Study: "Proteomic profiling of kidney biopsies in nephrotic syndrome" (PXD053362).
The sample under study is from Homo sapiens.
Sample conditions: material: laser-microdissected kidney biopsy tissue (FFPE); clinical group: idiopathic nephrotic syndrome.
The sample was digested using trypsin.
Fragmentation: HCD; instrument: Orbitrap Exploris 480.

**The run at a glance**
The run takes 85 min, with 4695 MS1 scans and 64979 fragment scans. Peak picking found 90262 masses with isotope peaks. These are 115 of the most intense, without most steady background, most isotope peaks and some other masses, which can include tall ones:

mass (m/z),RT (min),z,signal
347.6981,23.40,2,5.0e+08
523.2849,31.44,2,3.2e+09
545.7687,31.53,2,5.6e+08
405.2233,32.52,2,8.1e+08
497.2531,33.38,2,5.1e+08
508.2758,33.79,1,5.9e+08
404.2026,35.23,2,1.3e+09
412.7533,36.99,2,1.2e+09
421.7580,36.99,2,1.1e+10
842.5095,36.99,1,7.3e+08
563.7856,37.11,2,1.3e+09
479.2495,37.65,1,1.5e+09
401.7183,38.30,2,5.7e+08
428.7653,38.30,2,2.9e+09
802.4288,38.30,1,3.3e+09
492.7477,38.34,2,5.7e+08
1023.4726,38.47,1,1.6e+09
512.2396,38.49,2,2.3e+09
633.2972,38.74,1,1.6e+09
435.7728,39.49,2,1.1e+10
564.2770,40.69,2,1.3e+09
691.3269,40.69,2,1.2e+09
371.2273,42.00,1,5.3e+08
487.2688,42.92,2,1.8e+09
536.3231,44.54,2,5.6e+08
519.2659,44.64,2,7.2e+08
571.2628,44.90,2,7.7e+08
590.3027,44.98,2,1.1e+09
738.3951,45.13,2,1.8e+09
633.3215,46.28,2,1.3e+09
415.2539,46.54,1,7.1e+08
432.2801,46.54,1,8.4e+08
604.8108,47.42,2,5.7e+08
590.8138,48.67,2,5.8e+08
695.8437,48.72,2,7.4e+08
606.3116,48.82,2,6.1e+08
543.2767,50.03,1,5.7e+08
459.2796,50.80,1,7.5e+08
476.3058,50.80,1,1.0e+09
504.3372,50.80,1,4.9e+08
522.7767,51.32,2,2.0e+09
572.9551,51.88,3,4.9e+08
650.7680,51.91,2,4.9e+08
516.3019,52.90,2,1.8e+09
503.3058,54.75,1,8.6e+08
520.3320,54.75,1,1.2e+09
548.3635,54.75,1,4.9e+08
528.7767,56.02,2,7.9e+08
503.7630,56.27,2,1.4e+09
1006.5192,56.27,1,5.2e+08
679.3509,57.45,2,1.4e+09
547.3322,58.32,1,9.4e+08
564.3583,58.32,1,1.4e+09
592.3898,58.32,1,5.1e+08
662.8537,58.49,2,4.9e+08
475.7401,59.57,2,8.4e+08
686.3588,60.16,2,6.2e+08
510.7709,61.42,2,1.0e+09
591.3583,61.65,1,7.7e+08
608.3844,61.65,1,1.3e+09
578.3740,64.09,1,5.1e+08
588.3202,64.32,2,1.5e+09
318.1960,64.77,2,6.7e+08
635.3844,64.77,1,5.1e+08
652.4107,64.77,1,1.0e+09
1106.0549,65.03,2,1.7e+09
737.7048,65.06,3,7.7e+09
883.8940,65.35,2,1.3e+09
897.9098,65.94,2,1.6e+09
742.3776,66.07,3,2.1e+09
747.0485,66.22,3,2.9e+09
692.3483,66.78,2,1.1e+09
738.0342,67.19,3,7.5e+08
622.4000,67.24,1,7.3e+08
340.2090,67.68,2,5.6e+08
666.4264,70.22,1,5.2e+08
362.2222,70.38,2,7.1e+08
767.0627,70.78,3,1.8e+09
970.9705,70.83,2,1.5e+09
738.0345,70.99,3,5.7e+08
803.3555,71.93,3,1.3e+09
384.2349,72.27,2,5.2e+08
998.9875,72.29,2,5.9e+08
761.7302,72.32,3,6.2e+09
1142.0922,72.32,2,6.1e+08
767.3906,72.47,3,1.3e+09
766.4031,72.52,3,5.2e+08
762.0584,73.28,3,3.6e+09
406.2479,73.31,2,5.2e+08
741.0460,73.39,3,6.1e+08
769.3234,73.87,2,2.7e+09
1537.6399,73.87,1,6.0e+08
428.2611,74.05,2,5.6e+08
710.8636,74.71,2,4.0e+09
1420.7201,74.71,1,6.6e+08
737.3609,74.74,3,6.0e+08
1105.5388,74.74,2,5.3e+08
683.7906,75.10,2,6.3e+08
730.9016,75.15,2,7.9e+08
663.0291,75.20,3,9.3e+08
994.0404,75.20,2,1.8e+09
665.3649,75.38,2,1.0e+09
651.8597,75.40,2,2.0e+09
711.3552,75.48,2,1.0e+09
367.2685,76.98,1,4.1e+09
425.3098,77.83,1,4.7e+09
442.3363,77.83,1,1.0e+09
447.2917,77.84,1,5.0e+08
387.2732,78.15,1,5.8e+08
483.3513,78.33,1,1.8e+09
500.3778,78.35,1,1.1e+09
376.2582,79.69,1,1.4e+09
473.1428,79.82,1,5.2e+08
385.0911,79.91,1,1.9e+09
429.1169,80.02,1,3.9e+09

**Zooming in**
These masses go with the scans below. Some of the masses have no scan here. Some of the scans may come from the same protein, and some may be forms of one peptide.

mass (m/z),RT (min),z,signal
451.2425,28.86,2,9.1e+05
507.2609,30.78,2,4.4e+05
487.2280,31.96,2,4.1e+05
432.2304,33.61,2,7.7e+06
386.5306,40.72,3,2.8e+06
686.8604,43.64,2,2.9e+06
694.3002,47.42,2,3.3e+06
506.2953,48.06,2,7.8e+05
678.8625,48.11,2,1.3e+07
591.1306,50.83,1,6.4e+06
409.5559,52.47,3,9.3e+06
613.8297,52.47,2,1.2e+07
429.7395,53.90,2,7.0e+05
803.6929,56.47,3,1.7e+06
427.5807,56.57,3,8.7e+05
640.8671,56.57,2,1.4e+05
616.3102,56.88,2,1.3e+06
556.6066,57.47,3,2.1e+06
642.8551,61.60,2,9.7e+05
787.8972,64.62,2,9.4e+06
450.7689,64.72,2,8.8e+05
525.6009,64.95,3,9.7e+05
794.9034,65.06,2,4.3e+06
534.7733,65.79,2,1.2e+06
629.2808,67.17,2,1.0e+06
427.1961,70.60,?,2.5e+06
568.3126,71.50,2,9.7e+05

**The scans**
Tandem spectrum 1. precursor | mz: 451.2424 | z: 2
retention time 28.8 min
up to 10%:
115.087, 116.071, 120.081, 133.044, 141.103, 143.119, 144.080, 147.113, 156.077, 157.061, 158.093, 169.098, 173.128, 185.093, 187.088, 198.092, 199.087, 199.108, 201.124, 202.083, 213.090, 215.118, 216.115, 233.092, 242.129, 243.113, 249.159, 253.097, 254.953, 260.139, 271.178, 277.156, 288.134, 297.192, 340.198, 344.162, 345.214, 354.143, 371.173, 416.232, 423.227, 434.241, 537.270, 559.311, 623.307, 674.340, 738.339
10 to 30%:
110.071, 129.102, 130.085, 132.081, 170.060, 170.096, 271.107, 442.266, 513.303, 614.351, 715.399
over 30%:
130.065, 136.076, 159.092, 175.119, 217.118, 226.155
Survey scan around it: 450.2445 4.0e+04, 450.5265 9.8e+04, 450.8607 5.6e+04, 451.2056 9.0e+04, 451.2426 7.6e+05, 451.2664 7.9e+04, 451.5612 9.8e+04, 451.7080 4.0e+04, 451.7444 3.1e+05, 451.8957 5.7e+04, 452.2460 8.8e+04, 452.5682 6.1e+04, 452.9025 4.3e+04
Best hit: WTTAPKPT
ID confidence: 0.99
Source protein: Glycine amidinotransferase, mitochondrial (GATM, P50440)
Marked peaks:
ion	m/z
immonium W	159.092
y2-H2O	199.108
y2	217.118
a2	260.139
b2	288.134
int APK	297.192
y3	345.214
b3-H2O	371.173
y4	442.266
y5	513.303
y6	614.351
y7	715.399

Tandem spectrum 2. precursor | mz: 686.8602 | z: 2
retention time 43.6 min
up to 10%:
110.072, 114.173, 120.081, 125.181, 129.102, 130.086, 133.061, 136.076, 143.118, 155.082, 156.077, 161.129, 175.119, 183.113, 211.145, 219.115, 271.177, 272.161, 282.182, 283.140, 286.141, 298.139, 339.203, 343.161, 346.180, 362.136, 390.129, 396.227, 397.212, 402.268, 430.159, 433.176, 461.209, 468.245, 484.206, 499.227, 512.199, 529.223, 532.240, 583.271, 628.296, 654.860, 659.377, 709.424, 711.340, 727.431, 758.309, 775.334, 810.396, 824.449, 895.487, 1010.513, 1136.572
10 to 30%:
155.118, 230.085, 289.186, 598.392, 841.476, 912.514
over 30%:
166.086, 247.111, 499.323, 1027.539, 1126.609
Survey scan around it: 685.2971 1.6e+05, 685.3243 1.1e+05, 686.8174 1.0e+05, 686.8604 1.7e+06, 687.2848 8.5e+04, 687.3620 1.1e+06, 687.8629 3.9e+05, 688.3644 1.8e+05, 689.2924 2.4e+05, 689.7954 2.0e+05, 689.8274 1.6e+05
Best hit: not identified

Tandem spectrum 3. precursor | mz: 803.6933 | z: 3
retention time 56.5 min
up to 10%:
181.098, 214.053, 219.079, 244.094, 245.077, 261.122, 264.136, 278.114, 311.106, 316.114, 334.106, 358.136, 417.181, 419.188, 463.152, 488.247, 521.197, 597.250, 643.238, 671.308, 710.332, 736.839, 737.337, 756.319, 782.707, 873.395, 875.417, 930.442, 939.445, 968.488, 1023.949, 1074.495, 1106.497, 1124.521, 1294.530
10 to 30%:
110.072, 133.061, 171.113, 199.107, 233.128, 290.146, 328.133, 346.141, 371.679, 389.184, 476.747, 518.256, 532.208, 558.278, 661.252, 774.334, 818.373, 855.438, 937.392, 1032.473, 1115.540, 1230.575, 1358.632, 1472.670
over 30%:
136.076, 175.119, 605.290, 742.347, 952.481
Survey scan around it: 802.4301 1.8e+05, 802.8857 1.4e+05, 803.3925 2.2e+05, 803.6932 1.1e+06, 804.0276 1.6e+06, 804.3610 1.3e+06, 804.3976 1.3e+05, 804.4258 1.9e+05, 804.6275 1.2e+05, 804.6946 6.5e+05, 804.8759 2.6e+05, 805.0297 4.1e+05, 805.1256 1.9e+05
Best hit: PTM[Oxidation]ADELYNQDYPIHSVEDR
ID confidence: 0.98
Source protein: Glycine amidinotransferase, mitochondrial (GATM, P50440)
Marked peaks:
ion	m/z
immonium H	110.072
immonium Y	136.076
a2	171.113
y1	175.119
b2-H2O	181.098
b2	199.107
int M[Oxidation]A	219.079
int YP-CO	233.128
int QD	244.094
int DE	245.077
int YP	261.122
int YN	278.114
y2	290.146
int ADE	316.114
b3-H2O	328.133
int M[Oxidation]AD	334.106
b3	346.141
int NQD	358.136
y6^2	371.679
a4	389.184
b4	417.181
y3	419.188
int M[Oxidation]ADE	463.152
y8^2	476.747
y4	518.256
int YNQD	521.197
b5	532.208
y9^2	558.278
b6-CH4SO	597.250
y5	605.290
b6-H2O	643.238
b6	661.252
y11-NH3^2	671.308
b7-CH4SO	710.332
y12^2	736.839
y12^2 M+1	737.337
y6	742.347
b7-H2O	756.319
b7	774.334
y13^2	818.373
y7	855.438
b8-CH4SO	873.395
y15-H2O^2	930.442
b8	937.392
y15^2	939.445
y8	952.481
y17-NH3^2	1023.949
y17^2	1032.473
y9	1115.540
y10	1230.575
b11	1294.530
y11	1358.632
y12	1472.670

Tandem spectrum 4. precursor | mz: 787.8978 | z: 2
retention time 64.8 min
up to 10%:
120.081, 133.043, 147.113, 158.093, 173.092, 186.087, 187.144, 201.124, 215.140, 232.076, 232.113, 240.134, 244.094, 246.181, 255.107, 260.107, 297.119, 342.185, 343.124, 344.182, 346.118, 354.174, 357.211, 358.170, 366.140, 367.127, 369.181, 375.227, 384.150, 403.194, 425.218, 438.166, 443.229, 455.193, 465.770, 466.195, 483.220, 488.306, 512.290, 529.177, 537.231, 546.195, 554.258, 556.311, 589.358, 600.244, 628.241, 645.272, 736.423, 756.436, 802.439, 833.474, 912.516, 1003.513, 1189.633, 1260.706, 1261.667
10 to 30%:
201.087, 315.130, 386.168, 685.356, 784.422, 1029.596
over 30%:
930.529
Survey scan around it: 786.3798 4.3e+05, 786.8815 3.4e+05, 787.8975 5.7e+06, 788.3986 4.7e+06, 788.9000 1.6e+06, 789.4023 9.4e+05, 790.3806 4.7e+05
Best hit: AENAC[Carbamidomethyl]VPPFTIEVK
ID confidence: 0.99
Source protein: Glycine amidinotransferase, mitochondrial (GATM, P50440)
Marked peaks:
ion	m/z
immonium F	120.081
immonium C(cam)	133.043
y1	147.113
int NA-CO	158.093
a2	173.092
int NA	186.087
int TI-CO	187.144
b2	201.087
int TI	215.140
int AC[Carbamidomethyl]	232.076
int C[Carbamidomethyl]V-CO	232.113
int EN	244.094
y2	246.181
int C[Carbamidomethyl]V	260.107
b3-H2O	297.119
b3	315.130
int TIE	344.182
int NAC[Carbamidomethyl]	346.118
y3-H2O	357.211
a4	358.170
y3	375.227
b4	386.168
int PPFT	443.229
y8^2	465.770
y4	488.306
b5-NH3	529.177
b5	546.195
int PPFTI	556.311
y5	589.358
b6-NH3	628.241
b6	645.272
int PPFTIE	685.356
y6	736.423
y7	833.474
y8-H2O	912.516
y8	930.529
y9	1029.596
y10	1189.633

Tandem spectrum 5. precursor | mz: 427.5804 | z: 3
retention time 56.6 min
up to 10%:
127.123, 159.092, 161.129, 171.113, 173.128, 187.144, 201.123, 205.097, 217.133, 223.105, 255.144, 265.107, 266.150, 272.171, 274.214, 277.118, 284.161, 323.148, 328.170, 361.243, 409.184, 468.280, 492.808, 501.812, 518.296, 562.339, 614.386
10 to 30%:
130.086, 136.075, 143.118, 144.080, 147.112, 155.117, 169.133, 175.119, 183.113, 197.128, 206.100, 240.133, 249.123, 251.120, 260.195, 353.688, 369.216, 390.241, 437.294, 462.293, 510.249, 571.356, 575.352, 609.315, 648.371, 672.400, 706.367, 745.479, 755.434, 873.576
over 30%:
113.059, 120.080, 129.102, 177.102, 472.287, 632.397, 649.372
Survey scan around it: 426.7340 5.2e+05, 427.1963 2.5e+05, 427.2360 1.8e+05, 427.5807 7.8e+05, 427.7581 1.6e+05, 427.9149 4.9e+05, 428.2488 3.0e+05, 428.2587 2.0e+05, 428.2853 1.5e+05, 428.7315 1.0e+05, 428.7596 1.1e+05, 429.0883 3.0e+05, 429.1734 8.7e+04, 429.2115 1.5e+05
Best hit: MFEKLGITTIK
ID confidence: 0.99
Source protein: Glycine amidinotransferase, mitochondrial (GATM, P50440)
Marked peaks:
ion	m/z
immonium F	120.080
y1-H2O	129.102
y1-NH3	130.086
y1	147.112
a2	251.120
y2	260.195
b6^2	353.688
y3	361.243
y8^2	437.294
y4	462.293
y9-H2O^2	492.808
y9^2	501.812
int FEKL	518.296
y10^2	575.352
y6-H2O	614.386
y6	632.397
b6	706.367
y7	745.479
y8	873.576

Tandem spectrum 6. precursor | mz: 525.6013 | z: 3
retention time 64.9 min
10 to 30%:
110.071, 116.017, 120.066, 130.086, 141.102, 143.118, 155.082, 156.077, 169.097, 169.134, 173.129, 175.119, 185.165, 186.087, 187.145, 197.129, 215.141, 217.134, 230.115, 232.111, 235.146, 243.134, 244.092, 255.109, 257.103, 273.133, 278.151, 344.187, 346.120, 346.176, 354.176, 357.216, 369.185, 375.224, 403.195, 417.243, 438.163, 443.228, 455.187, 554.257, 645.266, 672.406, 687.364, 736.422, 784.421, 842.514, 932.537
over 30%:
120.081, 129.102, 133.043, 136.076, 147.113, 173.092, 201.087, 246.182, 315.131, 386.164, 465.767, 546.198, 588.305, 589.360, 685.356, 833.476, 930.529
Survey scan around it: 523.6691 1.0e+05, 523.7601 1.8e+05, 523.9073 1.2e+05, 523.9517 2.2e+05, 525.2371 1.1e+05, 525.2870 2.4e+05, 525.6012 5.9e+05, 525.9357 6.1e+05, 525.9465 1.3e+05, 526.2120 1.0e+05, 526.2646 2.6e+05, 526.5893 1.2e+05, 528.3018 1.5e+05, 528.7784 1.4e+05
Same neutral mass as scan 4, at another charge and at about the same time. Shared peaks include that scan's y1, y2, y3, y5, y6, y7, y8 and y8^2.
Best hit: AENAC[Carbamidomethyl]VPPFTIEVK
ID confidence: 0.99
Source protein: Glycine amidinotransferase, mitochondrial (GATM, P50440)
Marked peaks:
ion	m/z
immonium F	120.081
y1-H2O	129.102
y1-NH3	130.086
immonium C(cam)	133.043
y1	147.113
int VP-CO	169.134
a2	173.092
int NA	186.087
int TI-CO	187.145
int VP	197.129
b2	201.087
int TI	215.141
int IE	243.134
int EN	244.092
y2	246.182
b3	315.131
int NAC[Carbamidomethyl]	346.120
int PFT	346.176
y3-H2O	357.216
y3	375.224
b4	386.164
y7^2	417.243
int PPFT	443.228
y8^2	465.767
b5	546.198
int PFTIE	588.305
y5	589.360
b6	645.266
int PPFTIE	685.356
y6	736.422
y7	833.476
y8	930.529

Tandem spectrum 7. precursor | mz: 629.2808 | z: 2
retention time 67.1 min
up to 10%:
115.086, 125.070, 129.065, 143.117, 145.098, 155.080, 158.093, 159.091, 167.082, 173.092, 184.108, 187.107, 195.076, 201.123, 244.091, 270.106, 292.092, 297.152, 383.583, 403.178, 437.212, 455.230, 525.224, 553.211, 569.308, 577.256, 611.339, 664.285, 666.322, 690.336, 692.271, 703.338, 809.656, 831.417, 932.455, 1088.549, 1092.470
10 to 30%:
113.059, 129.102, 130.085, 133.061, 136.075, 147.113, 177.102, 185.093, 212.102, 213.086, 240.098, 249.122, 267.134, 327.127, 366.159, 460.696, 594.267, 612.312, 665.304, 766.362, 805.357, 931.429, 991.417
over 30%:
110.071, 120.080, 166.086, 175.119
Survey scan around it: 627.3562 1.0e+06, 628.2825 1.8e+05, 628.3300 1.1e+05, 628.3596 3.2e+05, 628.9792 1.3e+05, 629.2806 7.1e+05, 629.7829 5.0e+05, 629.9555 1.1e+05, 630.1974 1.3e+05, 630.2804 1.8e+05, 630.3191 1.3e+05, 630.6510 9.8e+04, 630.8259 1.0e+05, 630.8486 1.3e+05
Best hit: DPNPMHIDATF
ID confidence: 0.99
Source protein: Glycine amidinotransferase, mitochondrial (GATM, P50440)
Marked peaks:
ion	m/z
immonium H	110.071
immonium F	120.080
int AT-CO	145.098
int AT-H2O	155.080
y1	166.086
int AT	173.092
int PN-CO	184.108
a2	185.093
b2-H2O	195.076
int PN	212.102
b2	213.086
y2-H2O	249.122
y2	267.134
b3	327.127
int PMH	366.159
b7^2	403.178
int HIDA	437.212
b8^2	460.696
int PMHID	594.267
a6	664.285
int PMHIDA	665.304
int PNPMHI	690.336
b6	692.271
y6	703.338
b7	805.357
y8	931.429
b9	991.417
b10	1092.470

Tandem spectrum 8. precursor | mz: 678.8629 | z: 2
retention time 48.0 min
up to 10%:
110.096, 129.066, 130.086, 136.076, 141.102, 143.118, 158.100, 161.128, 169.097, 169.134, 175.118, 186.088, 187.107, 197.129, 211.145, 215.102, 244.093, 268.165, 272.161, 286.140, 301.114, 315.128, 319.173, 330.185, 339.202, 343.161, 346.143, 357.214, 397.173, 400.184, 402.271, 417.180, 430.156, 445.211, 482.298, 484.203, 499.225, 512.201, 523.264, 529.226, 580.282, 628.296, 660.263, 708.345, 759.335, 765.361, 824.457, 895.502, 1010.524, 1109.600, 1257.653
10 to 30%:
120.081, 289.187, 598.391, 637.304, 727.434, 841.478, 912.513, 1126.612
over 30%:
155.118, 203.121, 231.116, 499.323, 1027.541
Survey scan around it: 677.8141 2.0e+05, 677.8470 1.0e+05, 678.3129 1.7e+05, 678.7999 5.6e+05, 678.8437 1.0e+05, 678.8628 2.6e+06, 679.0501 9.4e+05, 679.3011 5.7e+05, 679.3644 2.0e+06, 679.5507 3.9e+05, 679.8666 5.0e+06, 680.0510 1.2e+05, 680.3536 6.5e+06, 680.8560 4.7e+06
Best hit: no confident match

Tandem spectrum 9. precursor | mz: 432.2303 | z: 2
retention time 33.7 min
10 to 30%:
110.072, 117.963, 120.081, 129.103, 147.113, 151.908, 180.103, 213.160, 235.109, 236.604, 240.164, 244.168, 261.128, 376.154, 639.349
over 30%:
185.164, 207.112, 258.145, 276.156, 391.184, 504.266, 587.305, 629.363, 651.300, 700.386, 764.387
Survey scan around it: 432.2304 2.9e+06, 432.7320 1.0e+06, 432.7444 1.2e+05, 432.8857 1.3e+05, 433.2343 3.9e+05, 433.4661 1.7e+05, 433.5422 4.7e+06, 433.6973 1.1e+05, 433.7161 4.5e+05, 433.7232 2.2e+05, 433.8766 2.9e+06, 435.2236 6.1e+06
Best hit: VLM[Oxidation]LDEK
ID confidence: 0.99
Source protein: Glycine amidinotransferase, mitochondrial (GATM, P50440)
Marked peaks:
ion	m/z
y1-H2O	129.103
y1	147.113
a2	185.164
b2	213.160
y2-H2O	258.145
int LM[Oxidation]	261.128
y2	276.156
int M[Oxidation]LD	376.154
y3	391.184
y4	504.266
y5-CH4SO	587.305
y5	651.300
y6-CH4SO	700.386
y6	764.387

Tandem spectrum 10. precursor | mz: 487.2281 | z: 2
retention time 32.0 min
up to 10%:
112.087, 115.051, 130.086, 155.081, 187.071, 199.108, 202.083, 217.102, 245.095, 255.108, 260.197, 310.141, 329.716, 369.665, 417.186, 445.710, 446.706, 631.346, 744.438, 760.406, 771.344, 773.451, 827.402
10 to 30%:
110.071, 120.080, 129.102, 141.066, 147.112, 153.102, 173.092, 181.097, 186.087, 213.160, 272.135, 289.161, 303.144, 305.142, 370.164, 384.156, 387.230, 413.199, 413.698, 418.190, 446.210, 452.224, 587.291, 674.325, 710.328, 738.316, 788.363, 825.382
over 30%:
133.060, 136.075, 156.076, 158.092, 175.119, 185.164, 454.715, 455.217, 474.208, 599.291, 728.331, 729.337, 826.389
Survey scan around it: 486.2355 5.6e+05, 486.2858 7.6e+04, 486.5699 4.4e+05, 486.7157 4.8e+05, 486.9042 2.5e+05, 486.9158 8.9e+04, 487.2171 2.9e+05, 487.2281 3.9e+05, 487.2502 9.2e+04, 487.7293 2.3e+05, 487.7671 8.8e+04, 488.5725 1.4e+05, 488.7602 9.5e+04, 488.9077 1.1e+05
Best hit: NANSLGGGFH
ID confidence: 0.99
Source protein: Glycine amidinotransferase, mitochondrial (GATM, P50440)
Marked peaks:
ion	m/z
immonium H	110.071
immonium F	120.080
y1	156.076
a2	158.092
b2	186.087
a3	272.135
y2	303.144
y4	417.186
y5	474.208
y6	587.291
y7	674.325
y8-NH3	771.344
y8	788.363

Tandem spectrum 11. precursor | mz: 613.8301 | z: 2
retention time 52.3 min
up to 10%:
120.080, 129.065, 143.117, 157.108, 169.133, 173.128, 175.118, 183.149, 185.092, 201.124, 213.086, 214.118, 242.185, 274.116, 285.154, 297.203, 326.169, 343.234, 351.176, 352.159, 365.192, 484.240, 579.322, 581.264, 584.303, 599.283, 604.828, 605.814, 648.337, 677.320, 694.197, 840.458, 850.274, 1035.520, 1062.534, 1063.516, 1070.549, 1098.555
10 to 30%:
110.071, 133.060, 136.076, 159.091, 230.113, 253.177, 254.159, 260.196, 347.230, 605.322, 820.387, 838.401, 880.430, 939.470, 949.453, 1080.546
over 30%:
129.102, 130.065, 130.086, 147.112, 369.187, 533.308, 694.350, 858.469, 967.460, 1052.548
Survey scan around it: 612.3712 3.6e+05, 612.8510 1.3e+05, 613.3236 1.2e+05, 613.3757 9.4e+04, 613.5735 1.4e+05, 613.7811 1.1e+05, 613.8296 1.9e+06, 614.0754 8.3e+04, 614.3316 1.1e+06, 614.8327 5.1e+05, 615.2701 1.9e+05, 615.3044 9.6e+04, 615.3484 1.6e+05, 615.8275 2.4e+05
Best hit: RPDPIDWSLK
ID confidence: 0.99
Source protein: Glycine amidinotransferase, mitochondrial (GATM, P50440)
Marked peaks:
ion	m/z
y1-H2O	129.102
y1-NH3	130.086
y1	147.112
immonium W	159.091
int SL-CO	173.128
int PD-CO	185.092
int SL	201.124
int PD	213.086
y2-H2O	242.185
b2	254.159
y2	260.196
int WS	274.116
int DPI	326.169
y3	347.230
b3-H2O	351.176
b3-NH3	352.159
b3	369.187
y4	533.308
b5	579.322
int PIDWS	599.283
precursor-H2O^2	604.828
y5	648.337
b6-NH3	677.320
b6	694.350
y7-H2O	840.458
y7	858.469
b7	880.430
a8	939.470
b8-H2O	949.453
b8	967.460
y9-H2O	1052.548
b9-H2O	1062.534
b9-NH3	1063.516
y9	1070.549
b9	1080.546

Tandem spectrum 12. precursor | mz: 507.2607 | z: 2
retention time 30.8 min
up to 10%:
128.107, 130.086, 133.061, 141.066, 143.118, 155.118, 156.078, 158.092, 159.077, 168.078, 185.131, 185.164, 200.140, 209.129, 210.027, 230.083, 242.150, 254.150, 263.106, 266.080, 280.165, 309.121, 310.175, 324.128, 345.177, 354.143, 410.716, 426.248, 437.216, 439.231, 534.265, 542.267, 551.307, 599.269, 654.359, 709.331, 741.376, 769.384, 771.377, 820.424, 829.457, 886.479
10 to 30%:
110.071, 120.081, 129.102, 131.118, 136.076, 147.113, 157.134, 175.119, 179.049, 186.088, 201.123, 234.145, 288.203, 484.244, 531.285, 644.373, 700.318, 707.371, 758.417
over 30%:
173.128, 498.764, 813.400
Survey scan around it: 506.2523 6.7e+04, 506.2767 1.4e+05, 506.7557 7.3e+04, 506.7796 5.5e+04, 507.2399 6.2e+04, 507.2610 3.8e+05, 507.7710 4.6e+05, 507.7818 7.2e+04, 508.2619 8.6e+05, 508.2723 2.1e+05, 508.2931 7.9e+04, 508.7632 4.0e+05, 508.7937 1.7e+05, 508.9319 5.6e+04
Best hit: TVITDSSYK
ID confidence: 0.99
Source protein: UDP-glucuronosyltransferase 2A3 (UGT2A3, Q6UWM9)
Marked peaks:
ion	m/z
y1-H2O	129.102
y1-NH3	130.086
immonium Y	136.076
y1	147.113
a2	173.128
b2	201.123
y2	310.175
y4	484.244
y5	599.269
y6	700.318
y7	813.400
Apparently also in the isolation window: QGANINEIR/2 at m/z 507.77, with y1 175.119, b2 186.088, y2 288.203, y4 531.285, y5 644.373, y6 758.417, y7 829.457, y8 886.479

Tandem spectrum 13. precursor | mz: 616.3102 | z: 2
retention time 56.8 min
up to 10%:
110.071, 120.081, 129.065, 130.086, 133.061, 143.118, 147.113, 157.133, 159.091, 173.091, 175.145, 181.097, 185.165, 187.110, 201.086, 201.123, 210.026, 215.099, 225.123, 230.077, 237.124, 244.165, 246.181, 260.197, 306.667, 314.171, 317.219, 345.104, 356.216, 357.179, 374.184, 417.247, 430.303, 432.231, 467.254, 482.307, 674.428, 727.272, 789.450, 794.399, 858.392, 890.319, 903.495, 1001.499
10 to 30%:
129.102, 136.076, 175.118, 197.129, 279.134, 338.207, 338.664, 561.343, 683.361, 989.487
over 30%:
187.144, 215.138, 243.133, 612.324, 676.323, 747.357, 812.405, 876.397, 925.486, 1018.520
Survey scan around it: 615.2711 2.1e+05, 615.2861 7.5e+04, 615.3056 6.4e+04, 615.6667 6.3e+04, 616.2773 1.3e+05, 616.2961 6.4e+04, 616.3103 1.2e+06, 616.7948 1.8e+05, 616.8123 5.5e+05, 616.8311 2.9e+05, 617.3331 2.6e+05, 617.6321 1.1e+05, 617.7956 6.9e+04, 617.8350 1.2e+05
Best hit: EIIEAPM[Oxidation]AWR
ID confidence: 0.85
Not ruled out: EIIEAP[Oxidation]MAWR (0.15)
The peaks do not settle the modification site.
Source protein: Glycine amidinotransferase, mitochondrial (GATM, P50440)
Marked peaks, taking the likeliest candidate:
ion	m/z
immonium W	159.091
int EA-CO	173.091
y1	175.118
int EA	201.086
a2	215.138
b2-H2O	225.123
b2	243.133
y5-CH4SO^2	306.667
int IEA	314.171
b3-H2O	338.207
y5^2	338.664
b3	356.216
y6^2	374.184
y3	432.231
b4-H2O	467.254
y5-CH4SO	612.324
y5	676.323
y6-CH4SO	683.361
y6	747.357
y7-CH4SO	812.405
y7-H2O	858.392
y7	876.397
y8-CH4SO	925.486
y8	989.487

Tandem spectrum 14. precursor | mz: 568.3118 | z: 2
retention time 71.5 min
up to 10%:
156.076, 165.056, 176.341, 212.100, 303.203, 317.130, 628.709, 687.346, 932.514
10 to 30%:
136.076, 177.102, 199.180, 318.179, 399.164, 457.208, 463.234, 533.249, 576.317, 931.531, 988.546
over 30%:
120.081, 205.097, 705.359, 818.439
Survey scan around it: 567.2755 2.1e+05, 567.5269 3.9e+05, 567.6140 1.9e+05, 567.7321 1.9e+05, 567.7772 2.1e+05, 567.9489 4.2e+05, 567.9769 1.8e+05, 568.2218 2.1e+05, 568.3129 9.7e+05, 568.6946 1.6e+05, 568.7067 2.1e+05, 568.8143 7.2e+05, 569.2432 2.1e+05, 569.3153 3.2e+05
Best hit: FGLLEIC[Carbamidomethyl]GVK
ID confidence: 0.99
Source protein: Prostaglandin reductase 1 (PTGR1, Q14914)
Marked peaks:
ion	m/z
immonium F	120.081
a2	177.102
b2	205.097
y3	303.203
int C[Carbamidomethyl]GV	317.130
b3	318.179
y4	463.234
y5	576.317
y6-H2O	687.346
y6	705.359
y7	818.439
y8	931.531
y9	988.546

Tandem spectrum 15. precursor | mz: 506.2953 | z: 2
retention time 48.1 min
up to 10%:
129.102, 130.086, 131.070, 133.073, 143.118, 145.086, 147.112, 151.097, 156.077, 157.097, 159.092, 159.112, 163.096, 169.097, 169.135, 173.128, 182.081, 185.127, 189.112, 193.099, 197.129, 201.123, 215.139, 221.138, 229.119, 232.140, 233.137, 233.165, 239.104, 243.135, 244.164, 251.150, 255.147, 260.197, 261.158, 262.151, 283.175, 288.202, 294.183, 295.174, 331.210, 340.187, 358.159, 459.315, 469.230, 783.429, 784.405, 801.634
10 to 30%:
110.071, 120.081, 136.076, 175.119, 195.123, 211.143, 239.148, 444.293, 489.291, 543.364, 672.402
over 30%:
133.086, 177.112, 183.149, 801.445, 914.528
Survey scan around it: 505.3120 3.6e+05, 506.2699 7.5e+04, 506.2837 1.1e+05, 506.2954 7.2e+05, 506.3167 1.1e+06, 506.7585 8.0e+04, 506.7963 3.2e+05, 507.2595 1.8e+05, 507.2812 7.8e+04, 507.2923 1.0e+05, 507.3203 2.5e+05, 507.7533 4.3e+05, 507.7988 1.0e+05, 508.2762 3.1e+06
Best hit: PLEEVIVGR
ID confidence: 0.99
Source protein: Glycine amidinotransferase, mitochondrial (GATM, P50440)
Marked peaks:
ion	m/z
y1	175.119
a2	183.149
b2	211.143
y2	232.140
y3	331.210
b3	340.187
int EEV	358.159
y4	444.293
b4	469.230
y5	543.364
y6	672.402
y7-H2O	783.429
y7	801.445
y8	914.528

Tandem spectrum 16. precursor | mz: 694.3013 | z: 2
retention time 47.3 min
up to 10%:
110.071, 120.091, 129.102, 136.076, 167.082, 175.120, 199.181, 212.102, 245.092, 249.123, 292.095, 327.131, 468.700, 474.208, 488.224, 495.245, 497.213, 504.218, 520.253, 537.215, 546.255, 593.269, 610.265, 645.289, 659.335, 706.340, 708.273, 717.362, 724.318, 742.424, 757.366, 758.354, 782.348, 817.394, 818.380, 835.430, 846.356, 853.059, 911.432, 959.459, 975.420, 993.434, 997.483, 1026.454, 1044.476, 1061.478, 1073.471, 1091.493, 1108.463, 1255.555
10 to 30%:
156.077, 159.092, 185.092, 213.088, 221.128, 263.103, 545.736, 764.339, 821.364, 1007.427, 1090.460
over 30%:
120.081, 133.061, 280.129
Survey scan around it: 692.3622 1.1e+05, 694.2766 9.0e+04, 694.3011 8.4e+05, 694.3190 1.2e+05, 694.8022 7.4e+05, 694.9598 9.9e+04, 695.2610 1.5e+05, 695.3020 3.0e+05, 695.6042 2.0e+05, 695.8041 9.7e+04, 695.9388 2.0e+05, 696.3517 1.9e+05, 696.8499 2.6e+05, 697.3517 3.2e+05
Relative to scan 7, this peptide measures about 130.04 Da heavier. Shared peaks include scan 7's b2 and b3. Moved by the same mass: that scan's y8 to 1061.478 (y9 here).
Best hit: DPNPM[Oxidation]HIDATFN
ID confidence: 0.65
Not ruled out: DPNP[Oxidation]MHIDATFN (0.30)
The peaks do not settle the modification site.
Source protein: Glycine amidinotransferase, mitochondrial (GATM, P50440)
Marked peaks, taking the likeliest candidate:
ion	m/z
immonium H	110.071
immonium F	120.081
y1	133.061
a2	185.092
int PN	212.102
b2	213.088
int TF-CO	221.128
int TF	249.123
y2-NH3	263.103
y2	280.129
b3	327.131
b8^2	468.700
y8-NH3^2	474.208
b9^2	504.218
b10-H2O^2	545.736
int PM[Oxidation]HID	610.265
int PNPM[Oxidation]HI	706.340
b6	708.273
b7-CH4SO	757.366
y7	817.394
b7	821.364
y9-CH4SO	997.483
b9	1007.427
b10-CH4SO	1044.476
y9	1061.478
b10-H2O	1090.460
b10	1108.463
b11	1255.555

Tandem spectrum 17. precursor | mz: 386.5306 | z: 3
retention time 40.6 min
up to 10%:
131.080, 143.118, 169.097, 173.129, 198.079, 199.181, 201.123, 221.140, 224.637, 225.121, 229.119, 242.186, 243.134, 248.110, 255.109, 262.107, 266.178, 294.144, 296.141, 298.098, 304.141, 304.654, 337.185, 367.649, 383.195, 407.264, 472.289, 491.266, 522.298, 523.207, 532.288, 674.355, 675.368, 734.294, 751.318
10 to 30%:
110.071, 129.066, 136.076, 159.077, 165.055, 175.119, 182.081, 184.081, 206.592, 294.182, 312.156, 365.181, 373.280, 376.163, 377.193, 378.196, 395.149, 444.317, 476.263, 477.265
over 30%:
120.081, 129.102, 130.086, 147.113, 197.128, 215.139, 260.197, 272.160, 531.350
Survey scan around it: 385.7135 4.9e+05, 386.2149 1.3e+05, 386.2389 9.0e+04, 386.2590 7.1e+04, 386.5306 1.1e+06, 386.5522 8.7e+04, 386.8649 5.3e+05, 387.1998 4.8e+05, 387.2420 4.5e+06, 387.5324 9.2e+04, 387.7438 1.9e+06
Best hit: PC[Carbamidomethyl]HQIDLFK
ID confidence: 0.99
Source protein: Glycine amidinotransferase, mitochondrial (GATM, P50440)
Marked peaks:
ion	m/z
immonium H	110.071
immonium F	120.081
y1-H2O	129.102
y1-NH3	130.086
y1	147.113
b3^2	198.079
b4^2	262.107
y2	294.182
b6-NH3^2	367.649
b6^2	376.163
b3	395.149
y3	407.264
b4	523.207
b6-NH3	734.294
b6	751.318

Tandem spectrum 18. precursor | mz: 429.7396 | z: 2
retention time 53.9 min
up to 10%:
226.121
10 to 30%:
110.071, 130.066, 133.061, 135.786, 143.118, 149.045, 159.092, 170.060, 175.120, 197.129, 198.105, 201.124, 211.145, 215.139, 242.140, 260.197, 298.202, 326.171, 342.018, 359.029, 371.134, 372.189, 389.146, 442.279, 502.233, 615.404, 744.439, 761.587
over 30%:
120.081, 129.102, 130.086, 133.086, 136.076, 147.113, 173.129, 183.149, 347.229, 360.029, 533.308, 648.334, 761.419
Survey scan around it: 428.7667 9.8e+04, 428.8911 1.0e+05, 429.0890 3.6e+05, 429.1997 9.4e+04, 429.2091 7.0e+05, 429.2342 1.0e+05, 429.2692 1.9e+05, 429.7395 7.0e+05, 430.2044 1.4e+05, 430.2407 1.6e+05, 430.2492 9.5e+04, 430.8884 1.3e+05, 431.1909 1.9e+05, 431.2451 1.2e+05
Compared with scan 11, this peptide measures about 368.18 Da lighter. Recurring here: scan 11's y1, y2, y3, y4 and y5. Shifted by that mass: scan 11's b5 to 211.145 (b2 here), b6 to 326.171 (b3 here).
Best hit: PIDWSLK
ID confidence: 0.99
Source protein: Glycine amidinotransferase, mitochondrial (GATM, P50440)
Marked peaks:
ion	m/z
y1-H2O	129.102
y1-NH3	130.086
y1	147.113
immonium W	159.092
int SL-CO	173.129
a2	183.149
int SL	201.124
b2	211.145
y2	260.197
b3	326.171
y3	347.229
int DWS-H2O	371.134
int DWS	389.146
int IDWS	502.233
y4	533.308
y5	648.334
y6	761.419

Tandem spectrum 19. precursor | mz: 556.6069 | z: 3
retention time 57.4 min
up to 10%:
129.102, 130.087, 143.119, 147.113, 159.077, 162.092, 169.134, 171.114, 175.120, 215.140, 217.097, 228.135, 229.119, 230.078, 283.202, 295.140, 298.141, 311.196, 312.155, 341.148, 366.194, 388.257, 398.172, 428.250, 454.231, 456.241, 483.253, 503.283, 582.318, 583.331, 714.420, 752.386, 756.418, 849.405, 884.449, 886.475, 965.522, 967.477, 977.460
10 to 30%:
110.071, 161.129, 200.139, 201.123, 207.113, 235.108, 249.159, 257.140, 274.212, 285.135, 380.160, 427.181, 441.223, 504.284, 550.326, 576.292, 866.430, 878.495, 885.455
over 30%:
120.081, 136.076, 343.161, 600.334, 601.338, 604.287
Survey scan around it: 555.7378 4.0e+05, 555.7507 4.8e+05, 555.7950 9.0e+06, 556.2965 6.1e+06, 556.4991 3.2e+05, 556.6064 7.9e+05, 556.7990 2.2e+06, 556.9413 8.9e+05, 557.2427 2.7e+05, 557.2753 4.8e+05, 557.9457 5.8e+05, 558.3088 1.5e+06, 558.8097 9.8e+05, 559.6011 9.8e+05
Best hit: HFVGYPTNSDFE[Methyl]LK
ID confidence: 0.35
Not ruled out: HFVGYPTNSDFELK[Methyl] (0.15)
The peaks do not settle the modification site.
Source protein: Prostaglandin reductase 1 (PTGR1, Q14914), if the peptide is right
Marked peaks, taking the likeliest candidate:
ion	m/z
immonium H	110.071
immonium F	120.081
y1-H2O	129.102
y1-NH3	130.087
immonium Y	136.076
y1	147.113
a2	257.140
b2	285.135
b3-H2O	366.194
b4	441.223
y4	550.326
a5	576.292
b5	604.287
y6	752.386
y7-NH3	849.405
y7	866.430
y8	967.477

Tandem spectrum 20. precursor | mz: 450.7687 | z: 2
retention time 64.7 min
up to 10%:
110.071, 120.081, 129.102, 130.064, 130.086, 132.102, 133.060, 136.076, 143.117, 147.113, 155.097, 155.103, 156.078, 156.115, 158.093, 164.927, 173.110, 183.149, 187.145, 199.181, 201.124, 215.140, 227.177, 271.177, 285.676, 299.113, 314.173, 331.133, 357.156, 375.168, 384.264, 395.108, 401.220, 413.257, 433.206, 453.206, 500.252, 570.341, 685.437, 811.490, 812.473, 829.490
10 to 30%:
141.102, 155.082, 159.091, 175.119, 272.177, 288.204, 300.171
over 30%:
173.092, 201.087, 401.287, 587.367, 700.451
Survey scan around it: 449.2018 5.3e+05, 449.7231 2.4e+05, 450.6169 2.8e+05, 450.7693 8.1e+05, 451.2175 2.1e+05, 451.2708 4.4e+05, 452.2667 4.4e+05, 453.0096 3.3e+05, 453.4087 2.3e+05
Best hit: AEIWLIR
ID confidence: 0.99
Source protein: UDP-glucuronosyltransferase 2A3 (UGT2A3, Q6UWM9) (or a close relative)
Marked peaks:
ion	m/z
y1-NH3	158.093
immonium W	159.091
a2	173.092
y1	175.119
int LI-CO	199.181
b2	201.087
int LI	227.177
y2-NH3	271.177
int IW-CO	272.177
y4-NH3^2	285.676
y2	288.204
int IW	300.171
b3	314.173
y3-NH3	384.264
y3	401.287
int IWL	413.257
b4	500.252
y4-NH3	570.341
y4	587.367
y5	700.451
y6-H2O	811.490
y6-NH3	812.473
y6	829.490

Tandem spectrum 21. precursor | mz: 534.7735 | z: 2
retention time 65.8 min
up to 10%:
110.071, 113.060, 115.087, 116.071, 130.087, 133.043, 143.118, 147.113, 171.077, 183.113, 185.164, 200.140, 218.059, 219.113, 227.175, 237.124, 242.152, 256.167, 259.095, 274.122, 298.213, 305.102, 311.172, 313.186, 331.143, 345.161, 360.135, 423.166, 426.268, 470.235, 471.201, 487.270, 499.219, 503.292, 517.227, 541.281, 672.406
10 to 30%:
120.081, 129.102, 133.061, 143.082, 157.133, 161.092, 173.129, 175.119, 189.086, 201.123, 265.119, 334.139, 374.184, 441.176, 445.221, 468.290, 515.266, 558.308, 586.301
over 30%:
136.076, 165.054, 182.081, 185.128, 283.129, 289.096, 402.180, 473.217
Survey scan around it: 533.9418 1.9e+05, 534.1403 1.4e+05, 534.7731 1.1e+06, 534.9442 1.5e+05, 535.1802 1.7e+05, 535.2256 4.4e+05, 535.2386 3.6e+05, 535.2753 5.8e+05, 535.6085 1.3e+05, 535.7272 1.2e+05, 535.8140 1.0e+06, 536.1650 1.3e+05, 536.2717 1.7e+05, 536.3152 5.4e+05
Best hit: IAIC[Carbamidomethyl]GAISTY
ID confidence: 0.99
Source protein: Prostaglandin reductase 1 (PTGR1, Q14914)
Marked peaks:
ion	m/z
immonium C(cam)	133.043
immonium Y	136.076
a2	157.133
y1	182.081
b2	185.128
int GAI	242.152
y2-H2O	265.119
y2	283.129
int C[Carbamidomethyl]GA	289.096
b3	298.213
int IC[Carbamidomethyl]G	331.143
int AIC[Carbamidomethyl]	345.161
int AIC[Carbamidomethyl]G	402.180
a5	487.270
b5	515.266
a6	558.308
b6	586.301

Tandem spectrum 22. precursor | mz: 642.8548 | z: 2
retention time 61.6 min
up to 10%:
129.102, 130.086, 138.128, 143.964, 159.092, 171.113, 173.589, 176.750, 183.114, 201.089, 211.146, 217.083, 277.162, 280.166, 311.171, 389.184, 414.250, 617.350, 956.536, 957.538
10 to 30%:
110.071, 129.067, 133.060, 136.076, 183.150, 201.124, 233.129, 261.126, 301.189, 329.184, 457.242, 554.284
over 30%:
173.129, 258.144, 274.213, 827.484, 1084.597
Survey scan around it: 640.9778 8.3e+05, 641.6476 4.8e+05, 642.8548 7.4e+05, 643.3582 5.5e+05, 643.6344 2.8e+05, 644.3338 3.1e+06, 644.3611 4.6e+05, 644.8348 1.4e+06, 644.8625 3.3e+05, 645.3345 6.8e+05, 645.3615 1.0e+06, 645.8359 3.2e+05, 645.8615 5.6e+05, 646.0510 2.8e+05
Best hit: unknown

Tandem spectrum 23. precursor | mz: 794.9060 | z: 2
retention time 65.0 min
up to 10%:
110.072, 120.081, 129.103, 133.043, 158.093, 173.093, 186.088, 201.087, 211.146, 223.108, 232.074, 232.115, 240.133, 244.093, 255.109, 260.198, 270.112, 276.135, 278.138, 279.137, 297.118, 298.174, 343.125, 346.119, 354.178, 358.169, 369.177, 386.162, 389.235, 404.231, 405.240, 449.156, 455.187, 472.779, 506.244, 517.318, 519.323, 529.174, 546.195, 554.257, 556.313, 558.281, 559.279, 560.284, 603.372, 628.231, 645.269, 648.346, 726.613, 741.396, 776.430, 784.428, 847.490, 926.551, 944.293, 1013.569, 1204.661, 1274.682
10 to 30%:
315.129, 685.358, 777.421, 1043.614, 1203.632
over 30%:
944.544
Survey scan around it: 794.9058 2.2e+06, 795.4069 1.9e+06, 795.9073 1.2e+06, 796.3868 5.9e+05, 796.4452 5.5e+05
Relative to scan 6, the neutral mass is about 14.02 Da heavier. Shared peaks include that scan's b2, b3, b4, b5 and b6. Moved by the same mass, divided by the ion's charge: scan 6's y3 to 389.235, y5 to 603.372, y7 to 847.490, y8 to 944.544, y8^2 to 472.779.
Best hit: AENAC[Carbamidomethyl]VPPFTIE[Methyl]VK
ID confidence: 0.60
Not ruled out: AENAC[Carbamidomethyl]VPPFTIEVK[Methyl] (0.10)
The peaks do not settle the modification site.
Source protein: Glycine amidinotransferase, mitochondrial (GATM, P50440), if the peptide is right
Marked peaks, taking the likeliest candidate:
ion	m/z
immonium F	120.081
y1-H2O	129.103
immonium C(cam)	133.043
int NA-CO	158.093
a2	173.093
int NA	186.088
b2	201.087
int AC[Carbamidomethyl]	232.074
int EN	244.093
b3-H2O	297.118
b3	315.129
int NAC[Carbamidomethyl]	346.119
a4	358.169
b4	386.162
y3	389.235
y8^2	472.779
b5-NH3	529.174
b5	546.195
int PPFTI	556.313
y5	603.372
b6-NH3	628.231
b6	645.269
y7	847.490
y8-H2O	926.551
y8	944.544
y9	1043.614
y10	1203.632
y11	1274.682

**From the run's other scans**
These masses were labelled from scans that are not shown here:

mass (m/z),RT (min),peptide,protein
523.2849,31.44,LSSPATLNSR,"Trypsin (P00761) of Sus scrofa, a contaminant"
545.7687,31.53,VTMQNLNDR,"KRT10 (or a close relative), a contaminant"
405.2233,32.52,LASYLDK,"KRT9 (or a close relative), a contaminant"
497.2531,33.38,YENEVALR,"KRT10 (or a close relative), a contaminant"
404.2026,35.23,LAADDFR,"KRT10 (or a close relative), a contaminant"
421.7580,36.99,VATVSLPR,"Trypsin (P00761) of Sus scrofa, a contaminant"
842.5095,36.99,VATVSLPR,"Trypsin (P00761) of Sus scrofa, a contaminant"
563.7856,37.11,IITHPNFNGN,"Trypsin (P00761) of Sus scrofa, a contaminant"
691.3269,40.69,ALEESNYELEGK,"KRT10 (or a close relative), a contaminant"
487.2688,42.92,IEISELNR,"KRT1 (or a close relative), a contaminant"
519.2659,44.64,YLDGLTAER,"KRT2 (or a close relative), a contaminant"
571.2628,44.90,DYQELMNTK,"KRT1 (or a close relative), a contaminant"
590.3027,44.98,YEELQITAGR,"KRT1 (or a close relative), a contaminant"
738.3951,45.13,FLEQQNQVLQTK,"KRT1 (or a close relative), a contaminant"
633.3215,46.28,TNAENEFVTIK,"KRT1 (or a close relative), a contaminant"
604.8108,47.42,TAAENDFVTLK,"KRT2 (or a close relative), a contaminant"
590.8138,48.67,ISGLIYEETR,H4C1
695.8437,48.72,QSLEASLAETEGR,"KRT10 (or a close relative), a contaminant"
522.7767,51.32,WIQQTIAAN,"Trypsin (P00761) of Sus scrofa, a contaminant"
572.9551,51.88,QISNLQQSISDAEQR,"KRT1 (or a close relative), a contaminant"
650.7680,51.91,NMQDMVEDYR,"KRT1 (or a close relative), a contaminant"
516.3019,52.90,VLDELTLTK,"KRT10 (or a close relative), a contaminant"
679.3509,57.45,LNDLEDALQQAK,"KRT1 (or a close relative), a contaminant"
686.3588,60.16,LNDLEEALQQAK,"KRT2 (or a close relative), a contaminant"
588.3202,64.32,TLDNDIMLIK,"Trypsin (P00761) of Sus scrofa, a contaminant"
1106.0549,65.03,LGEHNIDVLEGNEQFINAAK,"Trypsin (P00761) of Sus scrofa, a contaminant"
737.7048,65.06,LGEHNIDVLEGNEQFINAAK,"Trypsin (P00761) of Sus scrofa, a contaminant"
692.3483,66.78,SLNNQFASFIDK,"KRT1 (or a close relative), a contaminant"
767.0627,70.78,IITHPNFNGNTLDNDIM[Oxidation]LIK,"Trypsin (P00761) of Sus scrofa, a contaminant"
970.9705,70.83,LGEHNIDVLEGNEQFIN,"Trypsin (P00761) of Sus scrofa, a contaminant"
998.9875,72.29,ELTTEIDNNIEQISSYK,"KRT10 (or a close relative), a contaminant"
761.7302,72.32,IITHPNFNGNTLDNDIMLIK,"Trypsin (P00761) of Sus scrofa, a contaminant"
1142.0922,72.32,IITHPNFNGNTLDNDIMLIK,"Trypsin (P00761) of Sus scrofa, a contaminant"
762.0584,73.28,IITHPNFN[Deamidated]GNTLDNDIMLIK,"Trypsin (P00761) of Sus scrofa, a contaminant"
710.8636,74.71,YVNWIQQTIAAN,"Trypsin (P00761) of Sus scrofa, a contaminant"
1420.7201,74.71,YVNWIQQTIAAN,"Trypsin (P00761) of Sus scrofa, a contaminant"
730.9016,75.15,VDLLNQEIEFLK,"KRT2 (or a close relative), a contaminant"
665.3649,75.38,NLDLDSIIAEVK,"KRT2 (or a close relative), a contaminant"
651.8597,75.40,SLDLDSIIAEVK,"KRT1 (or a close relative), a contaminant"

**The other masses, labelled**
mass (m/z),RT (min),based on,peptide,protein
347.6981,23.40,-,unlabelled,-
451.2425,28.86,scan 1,WTTAPKPT,GATM
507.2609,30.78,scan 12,TVITDSSYK,UGT2A3
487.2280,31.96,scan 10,NANSLGGGFH,GATM
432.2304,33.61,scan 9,VLM[Oxidation]LDEK,GATM
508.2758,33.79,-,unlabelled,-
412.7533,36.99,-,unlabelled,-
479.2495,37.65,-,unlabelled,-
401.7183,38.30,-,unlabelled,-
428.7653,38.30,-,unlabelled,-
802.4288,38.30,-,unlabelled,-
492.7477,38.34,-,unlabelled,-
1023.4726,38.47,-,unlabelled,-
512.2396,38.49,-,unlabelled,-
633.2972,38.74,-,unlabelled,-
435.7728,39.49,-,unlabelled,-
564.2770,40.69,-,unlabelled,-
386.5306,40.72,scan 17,PC[Carbamidomethyl]HQIDLFK,GATM
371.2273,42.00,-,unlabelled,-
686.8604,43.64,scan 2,unlabelled,-
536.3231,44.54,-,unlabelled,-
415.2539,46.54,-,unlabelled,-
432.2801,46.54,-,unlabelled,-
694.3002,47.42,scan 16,DPNPM[Oxidation]HIDATFN (site uncertain),GATM
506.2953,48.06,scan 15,PLEEVIVGR,GATM
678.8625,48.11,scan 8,unlabelled,-
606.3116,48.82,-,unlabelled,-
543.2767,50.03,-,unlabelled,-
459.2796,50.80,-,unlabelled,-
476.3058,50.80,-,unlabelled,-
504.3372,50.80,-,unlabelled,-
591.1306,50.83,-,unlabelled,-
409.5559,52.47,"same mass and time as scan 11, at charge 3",RPDPIDWSLK,GATM
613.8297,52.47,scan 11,RPDPIDWSLK,GATM
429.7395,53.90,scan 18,PIDWSLK,GATM
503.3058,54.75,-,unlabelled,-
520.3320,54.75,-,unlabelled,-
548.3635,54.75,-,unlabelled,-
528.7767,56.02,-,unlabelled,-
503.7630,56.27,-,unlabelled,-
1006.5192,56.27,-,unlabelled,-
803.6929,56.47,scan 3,PTM[Oxidation]ADELYNQDYPIHSVEDR,GATM
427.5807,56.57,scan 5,MFEKLGITTIK,GATM
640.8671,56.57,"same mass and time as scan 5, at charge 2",MFEKLGITTIK,GATM
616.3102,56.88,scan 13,EIIEAPM[Oxidation]AWR (site uncertain),GATM
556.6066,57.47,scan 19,HFVGYPTNSDFE[Methyl]LK (only a guess),"PTGR1, if the peptide is right"
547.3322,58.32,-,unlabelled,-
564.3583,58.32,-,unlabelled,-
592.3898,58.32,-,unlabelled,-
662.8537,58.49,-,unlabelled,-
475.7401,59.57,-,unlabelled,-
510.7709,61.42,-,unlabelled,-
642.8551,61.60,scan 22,unlabelled,-
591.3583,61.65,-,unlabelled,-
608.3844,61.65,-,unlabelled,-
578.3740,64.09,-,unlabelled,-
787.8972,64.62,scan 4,AENAC[Carbamidomethyl]VPPFTIEVK,GATM
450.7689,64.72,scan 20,AEIWLIR,UGT2A3 (or a close relative)
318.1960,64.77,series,"probably a PEG-type polymer or detergent, one of a series with steps of C2H4O",-
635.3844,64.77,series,"probably a PEG-type polymer or detergent, one of a series with steps of C2H4O",-
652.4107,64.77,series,"probably a PEG-type polymer or detergent, one of a series with steps of C2H4O",-
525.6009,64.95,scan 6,AENAC[Carbamidomethyl]VPPFTIEVK,GATM
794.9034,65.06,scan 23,AENAC[Carbamidomethyl]VPPFTIE[Methyl]VK (uncertain),"GATM, if the peptide is right"
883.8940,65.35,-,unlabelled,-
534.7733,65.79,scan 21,IAIC[Carbamidomethyl]GAISTY,PTGR1
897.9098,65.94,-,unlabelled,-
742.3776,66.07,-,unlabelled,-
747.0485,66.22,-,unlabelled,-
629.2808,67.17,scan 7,DPNPMHIDATF,GATM
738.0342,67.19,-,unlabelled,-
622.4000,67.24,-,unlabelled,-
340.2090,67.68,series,"probably a PEG-type polymer or detergent, one of a series with steps of C2H4O",-
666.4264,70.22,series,"probably a PEG-type polymer or detergent, one of a series with steps of C2H4O",-
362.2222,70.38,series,"probably a PEG-type polymer or detergent, one of a series with steps of C2H4O",-
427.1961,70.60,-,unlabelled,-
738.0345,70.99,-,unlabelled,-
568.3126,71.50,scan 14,FGLLEIC[Carbamidomethyl]GVK,PTGR1
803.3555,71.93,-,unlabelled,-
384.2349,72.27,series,"probably a PEG-type polymer or detergent, one of a series with steps of C2H4O",-
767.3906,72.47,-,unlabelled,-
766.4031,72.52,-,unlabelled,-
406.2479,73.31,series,"probably a PEG-type polymer or detergent, one of a series with steps of C2H4O",-
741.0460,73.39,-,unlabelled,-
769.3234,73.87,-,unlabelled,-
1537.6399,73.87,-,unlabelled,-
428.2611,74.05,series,"probably a PEG-type polymer or detergent, one of a series with steps of C2H4O",-
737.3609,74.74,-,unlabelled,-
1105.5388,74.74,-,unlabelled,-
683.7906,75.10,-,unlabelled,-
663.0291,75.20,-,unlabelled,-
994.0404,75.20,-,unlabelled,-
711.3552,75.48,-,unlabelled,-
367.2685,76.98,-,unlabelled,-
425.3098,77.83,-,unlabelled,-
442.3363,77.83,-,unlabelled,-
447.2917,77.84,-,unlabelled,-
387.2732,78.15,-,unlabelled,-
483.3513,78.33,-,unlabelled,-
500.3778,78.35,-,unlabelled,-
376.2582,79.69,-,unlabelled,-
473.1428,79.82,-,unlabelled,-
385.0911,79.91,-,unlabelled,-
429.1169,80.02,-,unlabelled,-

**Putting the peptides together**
- Scans 1, 3, 4, 5, 6, 7, 9, 10, 11, 13, 15, 16, 17 and 18: 13 peptides of Glycine amidinotransferase, mitochondrial (GATM, P50440). These scans cover residues 74-96, 143-152, 178-187, 210-235, 298-309, 323-331, 362-368, 382-392 and 397-406 of its 423 residues. Scan 23 may belong here too.
- Scans 12 and 20: 2 peptides of UDP-glucuronosyltransferase 2A3 (UGT2A3, Q6UWM9). These scans cover residues 251-257 and 429-437 of its 527 residues. 1 of the peptides could also come from a close relative.
- Scans 14 and 21: 2 peptides of Prostaglandin reductase 1 (PTGR1, Q14914). These scans cover residues 131-140 and 236-245 of its 329 residues. Scan 19 may belong here too.